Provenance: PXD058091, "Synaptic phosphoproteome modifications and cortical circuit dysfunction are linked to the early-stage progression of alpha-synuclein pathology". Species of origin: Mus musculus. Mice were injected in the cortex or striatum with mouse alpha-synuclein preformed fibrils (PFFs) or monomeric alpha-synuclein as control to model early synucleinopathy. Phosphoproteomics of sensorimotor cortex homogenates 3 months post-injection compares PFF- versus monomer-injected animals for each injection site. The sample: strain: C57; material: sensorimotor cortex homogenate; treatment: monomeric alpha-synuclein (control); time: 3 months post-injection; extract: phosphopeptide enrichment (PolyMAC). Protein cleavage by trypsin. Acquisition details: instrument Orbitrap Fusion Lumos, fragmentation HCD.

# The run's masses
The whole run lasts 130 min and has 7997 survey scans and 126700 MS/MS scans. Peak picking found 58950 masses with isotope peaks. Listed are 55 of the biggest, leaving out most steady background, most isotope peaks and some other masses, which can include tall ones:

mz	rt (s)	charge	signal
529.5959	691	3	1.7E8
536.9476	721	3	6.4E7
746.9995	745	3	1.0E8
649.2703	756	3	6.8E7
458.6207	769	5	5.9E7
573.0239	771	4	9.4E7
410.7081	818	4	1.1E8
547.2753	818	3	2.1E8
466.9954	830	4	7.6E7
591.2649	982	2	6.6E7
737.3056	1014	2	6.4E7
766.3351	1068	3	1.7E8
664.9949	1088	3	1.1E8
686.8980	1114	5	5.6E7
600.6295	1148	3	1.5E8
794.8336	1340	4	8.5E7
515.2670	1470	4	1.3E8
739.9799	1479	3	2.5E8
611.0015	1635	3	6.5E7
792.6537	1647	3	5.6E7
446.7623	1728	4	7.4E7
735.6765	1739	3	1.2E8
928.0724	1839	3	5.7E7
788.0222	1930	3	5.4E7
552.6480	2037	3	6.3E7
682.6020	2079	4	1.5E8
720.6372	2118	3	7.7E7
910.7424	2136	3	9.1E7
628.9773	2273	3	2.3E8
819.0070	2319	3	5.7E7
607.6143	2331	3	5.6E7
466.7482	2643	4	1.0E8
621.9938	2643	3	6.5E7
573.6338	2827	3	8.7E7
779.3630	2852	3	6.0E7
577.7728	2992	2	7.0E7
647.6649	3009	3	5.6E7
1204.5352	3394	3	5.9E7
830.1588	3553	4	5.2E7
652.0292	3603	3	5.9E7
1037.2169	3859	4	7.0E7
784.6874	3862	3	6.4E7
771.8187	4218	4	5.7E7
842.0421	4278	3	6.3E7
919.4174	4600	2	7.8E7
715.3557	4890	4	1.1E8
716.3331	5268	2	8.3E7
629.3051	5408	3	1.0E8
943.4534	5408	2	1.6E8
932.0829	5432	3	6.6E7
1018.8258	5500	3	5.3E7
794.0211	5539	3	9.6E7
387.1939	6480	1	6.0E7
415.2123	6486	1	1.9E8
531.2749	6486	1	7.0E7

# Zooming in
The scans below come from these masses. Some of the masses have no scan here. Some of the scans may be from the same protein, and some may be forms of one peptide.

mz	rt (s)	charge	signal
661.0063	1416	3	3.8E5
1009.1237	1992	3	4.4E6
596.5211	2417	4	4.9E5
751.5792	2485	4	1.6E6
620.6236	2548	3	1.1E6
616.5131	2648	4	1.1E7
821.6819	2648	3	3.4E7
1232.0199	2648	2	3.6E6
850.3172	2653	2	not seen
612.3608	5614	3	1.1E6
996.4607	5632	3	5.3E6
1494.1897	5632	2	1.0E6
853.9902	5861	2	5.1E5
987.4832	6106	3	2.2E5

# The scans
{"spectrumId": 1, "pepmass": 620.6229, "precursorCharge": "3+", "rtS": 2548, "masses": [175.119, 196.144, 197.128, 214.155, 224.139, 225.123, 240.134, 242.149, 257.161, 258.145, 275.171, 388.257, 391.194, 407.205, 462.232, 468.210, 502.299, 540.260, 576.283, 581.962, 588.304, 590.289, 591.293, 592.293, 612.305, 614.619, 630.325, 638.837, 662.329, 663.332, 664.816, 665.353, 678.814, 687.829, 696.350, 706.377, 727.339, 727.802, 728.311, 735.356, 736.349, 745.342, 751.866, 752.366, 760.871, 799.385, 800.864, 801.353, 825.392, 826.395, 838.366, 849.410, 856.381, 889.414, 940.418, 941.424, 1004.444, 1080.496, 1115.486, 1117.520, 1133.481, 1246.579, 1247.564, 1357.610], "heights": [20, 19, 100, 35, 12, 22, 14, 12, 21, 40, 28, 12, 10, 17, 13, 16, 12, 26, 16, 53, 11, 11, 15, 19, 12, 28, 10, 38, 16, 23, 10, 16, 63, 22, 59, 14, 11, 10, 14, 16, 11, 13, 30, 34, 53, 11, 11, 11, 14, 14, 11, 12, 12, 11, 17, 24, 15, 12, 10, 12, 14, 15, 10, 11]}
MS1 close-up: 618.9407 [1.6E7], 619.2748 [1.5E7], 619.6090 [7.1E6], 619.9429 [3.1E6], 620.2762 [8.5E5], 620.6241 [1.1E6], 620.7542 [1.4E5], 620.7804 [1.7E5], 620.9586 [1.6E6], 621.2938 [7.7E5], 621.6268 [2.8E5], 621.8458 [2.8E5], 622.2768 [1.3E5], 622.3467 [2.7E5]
Possible peptides:
  QLEDGRTLS(+79.97)DYNIQK (high)
  QLEDGRT(+79.97)LSDYNIQK (very low)
These differ only in where the modification sits.
From: Ubiquitin-ribosomal protein eS31 fusion protein (Rps27a, P62983) (or a close relative)
Annotated peaks for the leading candidate: a2+ (214.155), b2-H2O+ (224.139), b2-NH3+ (225.123), b2+ (242.149), y2-H2O+ (257.161), y2-NH3+ (258.145), y2+ (275.171), y3+ (388.257), b4-H2O+ (468.210), y4+ (502.299), precursor-H2O+++ (614.619), y11-H3PO4++ (638.837), y5+ (665.353), y11-H2O++ (678.814), y11++ (687.829), y12-H3PO4++ (696.350), b12-H2O++ (727.802), y12++ (745.342), y13-H3PO4++ (760.871), y13-H2O++ (800.864), y13-NH3++ (801.353), y7-H3PO4+ (849.410), y11-NH3+ (1357.610)

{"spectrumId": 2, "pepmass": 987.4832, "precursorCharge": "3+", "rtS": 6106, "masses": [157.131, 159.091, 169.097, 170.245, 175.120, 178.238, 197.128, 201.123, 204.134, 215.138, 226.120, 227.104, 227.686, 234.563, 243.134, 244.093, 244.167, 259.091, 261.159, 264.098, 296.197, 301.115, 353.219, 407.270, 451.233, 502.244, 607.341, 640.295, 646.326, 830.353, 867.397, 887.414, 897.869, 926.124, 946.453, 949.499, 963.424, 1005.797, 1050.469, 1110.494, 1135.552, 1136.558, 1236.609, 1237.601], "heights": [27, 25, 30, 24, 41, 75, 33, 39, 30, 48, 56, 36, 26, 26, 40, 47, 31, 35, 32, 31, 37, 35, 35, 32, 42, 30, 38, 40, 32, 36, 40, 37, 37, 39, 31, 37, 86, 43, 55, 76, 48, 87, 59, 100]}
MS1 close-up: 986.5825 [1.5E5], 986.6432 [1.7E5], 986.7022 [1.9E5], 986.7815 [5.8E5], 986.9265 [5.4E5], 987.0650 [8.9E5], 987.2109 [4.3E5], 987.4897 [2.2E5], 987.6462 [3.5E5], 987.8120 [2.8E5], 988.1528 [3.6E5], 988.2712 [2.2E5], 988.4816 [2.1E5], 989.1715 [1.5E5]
Possible peptides:
  FAQENELMFLETSALTGENVEEAFLK (high)
From: Ras-related protein Rab-4B (Rab4b, Q91ZR1)
Annotated peaks: y3++ (204.134), internal GEN (301.115), y3+ (407.270), y5+ (607.341), y8+ (949.499), b8+ (963.424), b9+ (1110.494), y10+ (1135.552), y11+ (1236.609)

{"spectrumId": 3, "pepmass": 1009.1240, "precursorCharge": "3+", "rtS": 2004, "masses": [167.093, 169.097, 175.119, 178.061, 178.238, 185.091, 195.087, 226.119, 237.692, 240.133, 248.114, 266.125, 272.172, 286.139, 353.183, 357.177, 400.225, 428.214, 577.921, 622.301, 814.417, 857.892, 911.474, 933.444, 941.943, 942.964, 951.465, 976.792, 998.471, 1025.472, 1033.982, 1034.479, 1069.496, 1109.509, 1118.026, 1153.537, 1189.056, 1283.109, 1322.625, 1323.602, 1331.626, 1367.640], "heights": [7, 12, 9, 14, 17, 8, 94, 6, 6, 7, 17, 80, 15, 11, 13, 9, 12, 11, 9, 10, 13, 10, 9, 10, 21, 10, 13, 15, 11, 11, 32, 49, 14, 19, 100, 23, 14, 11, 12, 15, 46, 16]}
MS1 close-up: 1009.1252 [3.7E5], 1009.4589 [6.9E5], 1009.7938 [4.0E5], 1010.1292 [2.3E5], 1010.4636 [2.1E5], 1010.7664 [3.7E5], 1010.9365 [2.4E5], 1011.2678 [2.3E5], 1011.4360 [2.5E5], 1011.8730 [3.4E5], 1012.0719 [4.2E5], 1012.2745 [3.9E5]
Possible peptides:
  GHAPSTAAPAPSPAPMSSSVQS(+79.97)DEERQPR (low)
  GHAPSTAAPAPSPAPMSSS(+79.97)VQSDEERQPR (very low)
  GHAPSTAAPAPSPAPMS(+79.97)SSVQSDEERQPR (very low)
  GHAPSTAAPAPSPAPMSS(+79.97)SVQSDEERQPR (very low)
These differ only in where the modification sits.
From: Transmembrane protein 163 (Tmem163, Q8C996)
Annotated peaks for the leading candidate: a2+ (167.093), internal AP (169.097), y1+ (175.119), internal PS (185.091), b2+ (195.087), internal QP (226.119), internal AAP (240.133), b3-H2O+ (248.114), b3+ (266.125), y2+ (272.172), internal PST (286.139), internal PAPS (353.183), internal APST (357.177), internal PSTAA (428.214), y6+ (814.417), y15-H3PO4++ (857.892), y17-H3PO4++ (941.943), y8-H3PO4+ (998.471), y19-H3PO4++ (1033.982), y19-H3PO4++ M+1 (1034.479), y20-H3PO4++ (1069.496), y21-H3PO4++ (1118.026), y22-H3PO4++ (1153.537), y23-H3PO4++ (1189.056), y25-H3PO4++ (1283.109), y26-H3PO4++ (1331.626)

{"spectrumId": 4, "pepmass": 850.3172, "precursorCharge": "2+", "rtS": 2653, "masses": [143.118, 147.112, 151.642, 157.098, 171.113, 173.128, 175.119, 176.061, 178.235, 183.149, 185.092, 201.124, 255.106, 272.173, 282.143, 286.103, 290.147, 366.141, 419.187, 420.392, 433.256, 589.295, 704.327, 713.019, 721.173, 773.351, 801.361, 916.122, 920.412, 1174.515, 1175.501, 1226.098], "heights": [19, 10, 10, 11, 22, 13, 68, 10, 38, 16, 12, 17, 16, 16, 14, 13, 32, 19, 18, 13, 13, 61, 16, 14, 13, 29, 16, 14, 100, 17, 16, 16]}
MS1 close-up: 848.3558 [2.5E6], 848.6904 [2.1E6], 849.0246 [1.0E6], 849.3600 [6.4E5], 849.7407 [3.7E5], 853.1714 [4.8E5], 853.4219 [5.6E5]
Possible peptides:
  ISES(+79.97)GQFS(+79.97)DGLEDR (high)
  IS(+79.97)ESGQFS(+79.97)DGLEDR (very low)
These differ only in where the modification sits.
From: Transmembrane protein 163 (Tmem163, Q8C996)
Annotated peaks for the leading candidate: internal GL-CO (143.118), internal GL (171.113), a2+ (173.128), y1+ (175.119), b2+ (201.124), y2+ (290.147), y3+ (419.187), y5+ (589.295), y6+ (704.327), y7-H3PO4+ (773.351), y8-H3PO4+ (920.412)

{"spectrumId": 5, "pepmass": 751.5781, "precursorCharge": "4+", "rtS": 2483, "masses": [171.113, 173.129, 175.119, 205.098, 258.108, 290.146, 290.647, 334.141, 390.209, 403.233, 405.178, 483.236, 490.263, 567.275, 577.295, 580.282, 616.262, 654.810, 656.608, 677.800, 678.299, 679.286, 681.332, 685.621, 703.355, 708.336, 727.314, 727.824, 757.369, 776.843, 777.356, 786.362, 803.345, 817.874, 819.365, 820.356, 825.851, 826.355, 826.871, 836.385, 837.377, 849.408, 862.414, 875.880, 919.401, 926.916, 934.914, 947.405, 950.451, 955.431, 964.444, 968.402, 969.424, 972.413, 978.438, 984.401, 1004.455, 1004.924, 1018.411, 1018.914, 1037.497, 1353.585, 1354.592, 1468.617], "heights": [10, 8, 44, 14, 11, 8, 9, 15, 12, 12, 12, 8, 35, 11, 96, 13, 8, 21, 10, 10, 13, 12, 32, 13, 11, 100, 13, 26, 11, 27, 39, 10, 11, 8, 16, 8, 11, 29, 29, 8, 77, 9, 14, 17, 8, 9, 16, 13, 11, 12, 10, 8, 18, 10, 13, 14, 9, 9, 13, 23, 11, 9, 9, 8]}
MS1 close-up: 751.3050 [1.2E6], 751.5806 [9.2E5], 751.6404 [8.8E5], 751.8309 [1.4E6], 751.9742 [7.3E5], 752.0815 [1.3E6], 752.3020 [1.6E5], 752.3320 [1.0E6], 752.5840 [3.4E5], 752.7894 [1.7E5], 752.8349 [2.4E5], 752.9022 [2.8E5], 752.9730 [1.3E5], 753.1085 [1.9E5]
Possible peptides:
  TPEGRAS(+79.97)PALGSGHHDGSGDSLEMSSLDR (moderate)
  T(+79.97)PEGRASPALGSGHHDGSGDSLEMSSLDR (very low)
These differ only in where the modification sits.
From: Mitochondrial import receptor subunit TOM70 (Tomm70, Q9CZW5)
Annotated peaks for the leading candidate: a2+ (171.113), y1+ (175.119), y2+ (290.146), y3+ (403.233), y4+ (490.263), y5+ (577.295), b7-H3PO4+ (681.332), y6+ (708.336), y15++ (803.345), y7-H2O+ (819.365), y7-NH3+ (820.356), b16++ (825.851), y7+ (837.377), a9+ (919.401), b20-H3PO4++ (934.914), b9+ (947.405), y19++ (972.413), b21-H3PO4++ (978.438), b21-H2O++ (1018.411), b21-NH3++ (1018.914), y9+ (1037.497), y13+ (1353.585), y13+ M+1 (1354.592), y14+ (1468.617)

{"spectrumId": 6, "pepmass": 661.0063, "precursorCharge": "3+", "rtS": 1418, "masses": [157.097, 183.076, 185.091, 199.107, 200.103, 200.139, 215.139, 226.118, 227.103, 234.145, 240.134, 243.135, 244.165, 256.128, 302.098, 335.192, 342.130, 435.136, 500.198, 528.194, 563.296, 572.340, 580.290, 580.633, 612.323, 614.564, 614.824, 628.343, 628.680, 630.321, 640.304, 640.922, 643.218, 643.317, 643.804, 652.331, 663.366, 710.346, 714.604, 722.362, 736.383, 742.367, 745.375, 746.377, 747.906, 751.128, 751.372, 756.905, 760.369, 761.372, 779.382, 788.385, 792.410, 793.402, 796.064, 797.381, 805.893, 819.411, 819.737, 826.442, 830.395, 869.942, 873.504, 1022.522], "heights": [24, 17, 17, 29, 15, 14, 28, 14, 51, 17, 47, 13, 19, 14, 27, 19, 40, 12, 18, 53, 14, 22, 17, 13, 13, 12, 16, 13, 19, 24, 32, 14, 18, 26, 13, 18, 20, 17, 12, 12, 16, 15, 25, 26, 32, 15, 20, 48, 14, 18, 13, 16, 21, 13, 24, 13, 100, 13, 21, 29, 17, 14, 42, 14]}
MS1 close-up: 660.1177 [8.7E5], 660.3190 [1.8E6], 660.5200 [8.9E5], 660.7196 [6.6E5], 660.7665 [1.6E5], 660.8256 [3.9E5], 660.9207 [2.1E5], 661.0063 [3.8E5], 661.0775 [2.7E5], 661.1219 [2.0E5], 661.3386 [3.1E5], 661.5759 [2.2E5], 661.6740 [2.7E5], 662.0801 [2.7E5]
Possible peptides:
  LEKPETRSS(+79.97)PITVQTSK (moderate)
  LEKPETRS(+79.97)SPITVQTSK (very low)
These differ only in where the modification sits.
From: Integrator complex subunit 12 (Ints12, Q9D168)
Annotated peaks for the leading candidate: a2+ (215.139), y2+ (234.145), b2+ (243.135), y3+ (335.192), precursor-H3PO4+++ (628.343), precursor-H3PO4+++ M+1 (628.680), y6+ (663.366), b12++ (710.346), b13-NH3++ (751.372), y14-H3PO4++ (756.905), y14-NH3++ (797.381), y14++ (805.893), y15++ (869.942), y8+ (873.504)

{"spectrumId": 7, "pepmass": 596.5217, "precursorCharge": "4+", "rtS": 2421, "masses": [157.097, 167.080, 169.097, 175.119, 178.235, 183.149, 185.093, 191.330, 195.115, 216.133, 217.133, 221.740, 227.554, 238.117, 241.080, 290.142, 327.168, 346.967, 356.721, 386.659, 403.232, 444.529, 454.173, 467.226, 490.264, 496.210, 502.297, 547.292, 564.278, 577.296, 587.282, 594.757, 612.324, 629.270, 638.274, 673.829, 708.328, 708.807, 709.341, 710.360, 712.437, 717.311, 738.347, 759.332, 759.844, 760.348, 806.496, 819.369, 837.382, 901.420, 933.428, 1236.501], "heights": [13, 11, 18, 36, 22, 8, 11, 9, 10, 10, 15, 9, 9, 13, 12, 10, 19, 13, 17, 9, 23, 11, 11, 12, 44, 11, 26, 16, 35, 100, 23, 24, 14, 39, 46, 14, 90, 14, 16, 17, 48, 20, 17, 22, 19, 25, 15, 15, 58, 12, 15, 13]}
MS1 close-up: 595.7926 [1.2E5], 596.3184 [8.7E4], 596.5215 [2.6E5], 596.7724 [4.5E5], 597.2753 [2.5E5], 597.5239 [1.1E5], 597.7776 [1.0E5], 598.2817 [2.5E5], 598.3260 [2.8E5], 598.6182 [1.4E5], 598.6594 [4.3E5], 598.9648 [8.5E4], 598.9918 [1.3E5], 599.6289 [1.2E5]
Possible peptides:
  ASPALGSGHHDGSGDSLEMSSLDR (high)
From: Mitochondrial import receptor subunit TOM70 (Tomm70, Q9CZW5)
Annotated peaks: y1+ (175.119), b3-H2O+ (238.117), y2+ (290.142), b4+ (327.168), y3+ (403.232), y8-NH3++ (467.226), y4+ (490.264), y5+ (577.296), y6+ (708.328), b16++ (717.311), y7-H2O+ (819.369), y7+ (837.382), y8-NH3+ (933.428)

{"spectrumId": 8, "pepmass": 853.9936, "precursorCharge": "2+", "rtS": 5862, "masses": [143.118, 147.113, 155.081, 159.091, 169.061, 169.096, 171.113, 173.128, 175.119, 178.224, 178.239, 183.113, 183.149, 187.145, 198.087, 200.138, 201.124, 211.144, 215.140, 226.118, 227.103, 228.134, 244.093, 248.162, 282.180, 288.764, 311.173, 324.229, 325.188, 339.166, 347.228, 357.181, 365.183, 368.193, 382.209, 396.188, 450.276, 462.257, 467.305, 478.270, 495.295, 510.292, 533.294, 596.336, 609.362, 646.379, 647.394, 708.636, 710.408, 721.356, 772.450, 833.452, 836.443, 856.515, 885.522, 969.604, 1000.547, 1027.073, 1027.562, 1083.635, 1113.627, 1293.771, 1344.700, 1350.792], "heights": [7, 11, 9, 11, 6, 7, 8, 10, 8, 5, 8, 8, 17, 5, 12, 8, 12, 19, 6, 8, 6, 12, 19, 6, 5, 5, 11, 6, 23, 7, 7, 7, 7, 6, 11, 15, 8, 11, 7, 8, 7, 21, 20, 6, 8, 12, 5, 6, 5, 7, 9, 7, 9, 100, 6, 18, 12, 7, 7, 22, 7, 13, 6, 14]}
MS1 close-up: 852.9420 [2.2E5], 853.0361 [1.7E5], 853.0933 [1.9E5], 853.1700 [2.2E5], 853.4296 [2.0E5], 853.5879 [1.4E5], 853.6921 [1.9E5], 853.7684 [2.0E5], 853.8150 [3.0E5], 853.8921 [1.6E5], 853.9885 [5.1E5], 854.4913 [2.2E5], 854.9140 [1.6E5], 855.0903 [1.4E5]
Possible peptides:
  EGGLGPLNIPLLADVTK (very high)
From: Peroxiredoxin-2 (Prdx2, Q61171)
Annotated peaks: internal GL-CO (143.118), y1+ (147.113), internal GP (155.081), b2-H2O+ (169.061), internal GL (171.113), internal VT-CO (173.128), internal VT-H2O (183.113), internal PL-CO (183.149), internal LN-CO (200.138), internal VT (201.124), internal PL (211.144), internal LN (228.134), b3+ (244.093), y2+ (248.162), internal IPL (324.229), internal PLN (325.188), b4-H2O+ (339.166), y3+ (347.228), b4+ (357.181), internal GPLN (382.209), b5-H2O+ (396.188), y4+ (462.257), internal PLLAD (510.292), y5+ (533.294), internal PLLADV (609.362), y6+ (646.379), y12++ (647.394), b8-NH3+ (721.356), b9-H2O+ (833.452), y8+ (856.515), y9+ (969.604), y10+ (1083.635), y12+ (1293.771), y13+ (1350.792)

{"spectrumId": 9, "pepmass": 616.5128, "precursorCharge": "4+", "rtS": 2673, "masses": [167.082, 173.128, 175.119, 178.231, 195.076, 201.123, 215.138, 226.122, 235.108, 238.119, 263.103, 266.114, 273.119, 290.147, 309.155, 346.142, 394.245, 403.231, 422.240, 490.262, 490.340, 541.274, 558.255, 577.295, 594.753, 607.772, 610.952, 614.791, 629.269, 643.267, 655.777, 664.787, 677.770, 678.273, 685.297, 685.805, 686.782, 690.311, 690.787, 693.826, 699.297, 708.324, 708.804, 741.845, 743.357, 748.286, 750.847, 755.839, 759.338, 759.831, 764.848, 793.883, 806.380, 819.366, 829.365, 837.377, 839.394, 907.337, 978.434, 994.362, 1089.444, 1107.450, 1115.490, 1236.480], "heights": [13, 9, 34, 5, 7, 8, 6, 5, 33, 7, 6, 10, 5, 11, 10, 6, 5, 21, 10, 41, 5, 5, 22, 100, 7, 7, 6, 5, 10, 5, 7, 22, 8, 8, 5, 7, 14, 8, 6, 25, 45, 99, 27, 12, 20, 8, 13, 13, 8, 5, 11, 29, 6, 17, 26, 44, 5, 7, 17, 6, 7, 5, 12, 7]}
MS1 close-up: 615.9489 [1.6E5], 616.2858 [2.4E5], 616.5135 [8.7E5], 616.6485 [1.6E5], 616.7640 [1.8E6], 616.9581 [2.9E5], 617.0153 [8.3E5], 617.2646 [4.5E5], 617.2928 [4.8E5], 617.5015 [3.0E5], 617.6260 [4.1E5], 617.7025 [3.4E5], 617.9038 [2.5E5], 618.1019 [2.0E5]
Relative to scan 7, the neutral mass is about 79.96 Da heavier. Shared peaks include scan 7's y1+, y2+, y3+, y4+, y5+ and y7+.
Possible peptides:
  AS(+79.97)PALGSGHHDGSGDSLEMSSLDR (high)
From: Mitochondrial import receptor subunit TOM70 (Tomm70, Q9CZW5)
Annotated peaks: internal SL-CO (173.128), y1+ (175.119), internal SL (201.123), b3-H3PO4+ (238.119), y2-NH3+ (273.119), y2+ (290.147), b4-H3PO4+ (309.155), y3+ (403.231), b5-H3PO4+ (422.240), y4+ (490.262), y5+ (577.295), b15-H3PO4++ (664.787), b16-H2O++ (748.286), b17-H3PO4++ (764.848), y7-H2O+ (819.366), b18-H3PO4++ (829.365), y7+ (837.377), b13-H2O+ (1236.480)

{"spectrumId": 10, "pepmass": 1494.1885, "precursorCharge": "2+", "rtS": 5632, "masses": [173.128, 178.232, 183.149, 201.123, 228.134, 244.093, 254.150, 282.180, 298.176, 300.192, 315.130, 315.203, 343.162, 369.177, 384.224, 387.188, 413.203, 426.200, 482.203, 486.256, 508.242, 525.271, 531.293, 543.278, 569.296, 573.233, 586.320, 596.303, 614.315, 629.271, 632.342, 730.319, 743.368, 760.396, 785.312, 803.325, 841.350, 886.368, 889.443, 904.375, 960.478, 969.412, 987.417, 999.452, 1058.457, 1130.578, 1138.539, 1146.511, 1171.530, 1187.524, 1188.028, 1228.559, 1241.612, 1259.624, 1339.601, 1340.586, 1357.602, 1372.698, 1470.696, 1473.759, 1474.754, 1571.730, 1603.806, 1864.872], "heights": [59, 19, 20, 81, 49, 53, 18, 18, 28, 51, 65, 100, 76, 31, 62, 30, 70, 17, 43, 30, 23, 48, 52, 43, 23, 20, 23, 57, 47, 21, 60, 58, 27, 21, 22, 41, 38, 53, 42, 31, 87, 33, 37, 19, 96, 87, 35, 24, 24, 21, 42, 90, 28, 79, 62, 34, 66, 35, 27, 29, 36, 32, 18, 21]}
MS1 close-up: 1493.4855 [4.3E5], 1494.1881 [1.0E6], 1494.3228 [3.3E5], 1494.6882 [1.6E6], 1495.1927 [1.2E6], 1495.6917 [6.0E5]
Possible peptides:
  SLVQDAPLSDC(+57.02)TETIEGLAEQTFS(+79.97)PAK (very high)
From: Alpha-adducin (Add1, E9Q1K3)
Annotated peaks: a2+ (173.128), b2+ (201.123), internal VQ (228.134), internal QD (244.093), b3-H2O+ (282.180), y3-NH3+ (298.176), b3+ (300.192), internal QDA (315.130), y3+ (315.203), internal VQD (343.162), y4-H3PO4+ (384.224), internal PLSD (413.203), y4+ (482.203), b5-H2O+ (525.271), y5-H3PO4+ (531.293), b5+ (543.278), internal PLSDC(+57.02) (573.233), a6+ (586.320), b6-H2O+ (596.303), b6+ (614.315), y5+ (629.271), y6-H3PO4+ (632.342), y6+ (730.319), y7-H3PO4+ (760.396), y7-NH3+ (841.350), y8-H3PO4+ (889.443), y9-H3PO4+ (960.478), y8-H2O+ (969.412), y8+ (987.417), y9+ (1058.457), y11-H3PO4+ (1130.578), y21-H3PO4++ (1138.539), y10+ (1171.530), y21++ (1187.524), y21++ M+1 (1188.028), y11+ (1228.559), y12-H3PO4+ (1259.624), y12-H2O+ (1339.601), y12-NH3+ (1340.586), y12+ (1357.602), y13-H3PO4+ (1372.698), y13+ (1470.696), y14-H3PO4+ (1473.759), y14-H3PO4+ M+1 (1474.754), y14+ (1571.730)

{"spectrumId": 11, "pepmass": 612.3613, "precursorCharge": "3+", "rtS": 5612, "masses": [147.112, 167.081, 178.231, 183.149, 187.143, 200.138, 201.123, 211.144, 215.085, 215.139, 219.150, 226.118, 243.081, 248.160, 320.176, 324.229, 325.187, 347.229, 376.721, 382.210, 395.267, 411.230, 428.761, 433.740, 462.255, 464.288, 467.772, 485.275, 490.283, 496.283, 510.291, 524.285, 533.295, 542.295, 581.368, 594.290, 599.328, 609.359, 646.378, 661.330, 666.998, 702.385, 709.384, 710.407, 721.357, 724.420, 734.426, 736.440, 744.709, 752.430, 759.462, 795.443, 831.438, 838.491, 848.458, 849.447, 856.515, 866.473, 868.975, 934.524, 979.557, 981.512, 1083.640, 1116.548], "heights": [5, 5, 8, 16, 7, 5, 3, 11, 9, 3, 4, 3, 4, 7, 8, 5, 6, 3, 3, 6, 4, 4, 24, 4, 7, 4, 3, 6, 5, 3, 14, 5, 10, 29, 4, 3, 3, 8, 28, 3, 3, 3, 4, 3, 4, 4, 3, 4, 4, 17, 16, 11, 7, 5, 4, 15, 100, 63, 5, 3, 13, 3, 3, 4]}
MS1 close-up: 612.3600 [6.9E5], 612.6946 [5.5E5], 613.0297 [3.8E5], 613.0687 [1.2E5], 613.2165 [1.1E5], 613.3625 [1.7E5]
Against scan 8, this peptide measures about 128.09 Da heavier. Shared peaks include that scan's y1+, y2+, y3+, y4+, y5+, y6+, y8+ and y10+. Shifted by that mass: that scan's b4+ to 485.275 (b5+ here).
Possible peptides:
  KEGGLGPLNIPLLADVTK (very high)
From: Peroxiredoxin-2 (Prdx2, Q61171)
Annotated peaks: y1+ (147.112), internal PL-CO (183.149), internal VT (201.123), internal PL (211.144), y2+ (248.160), b7++ (320.176), internal IPL (324.229), internal PLN (325.187), y3+ (347.229), b8++ (376.721), internal GPLN (382.210), internal PLLA (395.267), y8++ (428.761), b9++ (433.740), y4+ (462.255), b5+ (485.275), b10++ (490.283), internal PLLAD (510.291), b6-H2O+ (524.285), y5+ (533.295), b6+ (542.295), internal PLLADV (609.359), y6+ (646.378), b8-H2O+ (734.426), b8+ (752.430), y7+ (759.462), b9-H2O+ (848.458), b9-NH3+ (849.447), y8+ (856.515), b9+ (866.473), b10+ (979.557), y10+ (1083.640)

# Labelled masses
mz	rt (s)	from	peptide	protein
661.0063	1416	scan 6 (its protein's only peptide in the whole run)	LEKPETRSS(+79.97)PITVQTSK (site uncertain)	Ints12 (rests on one peptide)
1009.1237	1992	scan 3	GHAPSTAAPAPSPAPMSSSVQS(+79.97)DEERQPR (site uncertain)	Tmem163
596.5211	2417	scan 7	ASPALGSGHHDGSGDSLEMSSLDR	Tomm70
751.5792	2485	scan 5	TPEGRAS(+79.97)PALGSGHHDGSGDSLEMSSLDR (site uncertain)	Tomm70
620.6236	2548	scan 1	QLEDGRTLS(+79.97)DYNIQK (site uncertain)	Rps27a (or a close relative)
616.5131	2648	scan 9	AS(+79.97)PALGSGHHDGSGDSLEMSSLDR	Tomm70
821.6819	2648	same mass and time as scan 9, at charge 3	AS(+79.97)PALGSGHHDGSGDSLEMSSLDR	Tomm70
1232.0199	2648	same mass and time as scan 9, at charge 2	AS(+79.97)PALGSGHHDGSGDSLEMSSLDR	Tomm70
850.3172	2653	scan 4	ISES(+79.97)GQFS(+79.97)DGLEDR (site uncertain)	Tmem163
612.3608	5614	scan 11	KEGGLGPLNIPLLADVTK	Prdx2
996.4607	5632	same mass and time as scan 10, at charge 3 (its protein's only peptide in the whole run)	SLVQDAPLSDC(+57.02)TETIEGLAEQTFS(+79.97)PAK	Add1 (rests on one peptide)
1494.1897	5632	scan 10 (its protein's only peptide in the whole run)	SLVQDAPLSDC(+57.02)TETIEGLAEQTFS(+79.97)PAK	Add1 (rests on one peptide)
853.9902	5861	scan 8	EGGLGPLNIPLLADVTK	Prdx2
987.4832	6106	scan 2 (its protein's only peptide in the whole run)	FAQENELMFLETSALTGENVEEAFLK	Rab4b (rests on one peptide)

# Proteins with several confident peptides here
- Scans 3 and 4: 2 peptides of Transmembrane protein 163 (Tmem163, Q8C996). These scans cover residues 24-66 of its 288 residues.
- Scans 5, 7 and 9: 2 peptides of Mitochondrial import receptor subunit TOM70 (Tomm70, Q9CZW5). These scans cover residues 88-116 of its 611 residues.
- Scans 8 and 11: 2 peptides of Peroxiredoxin-2 (Prdx2, Q61171). These scans cover residues 92-109 of its 198 residues.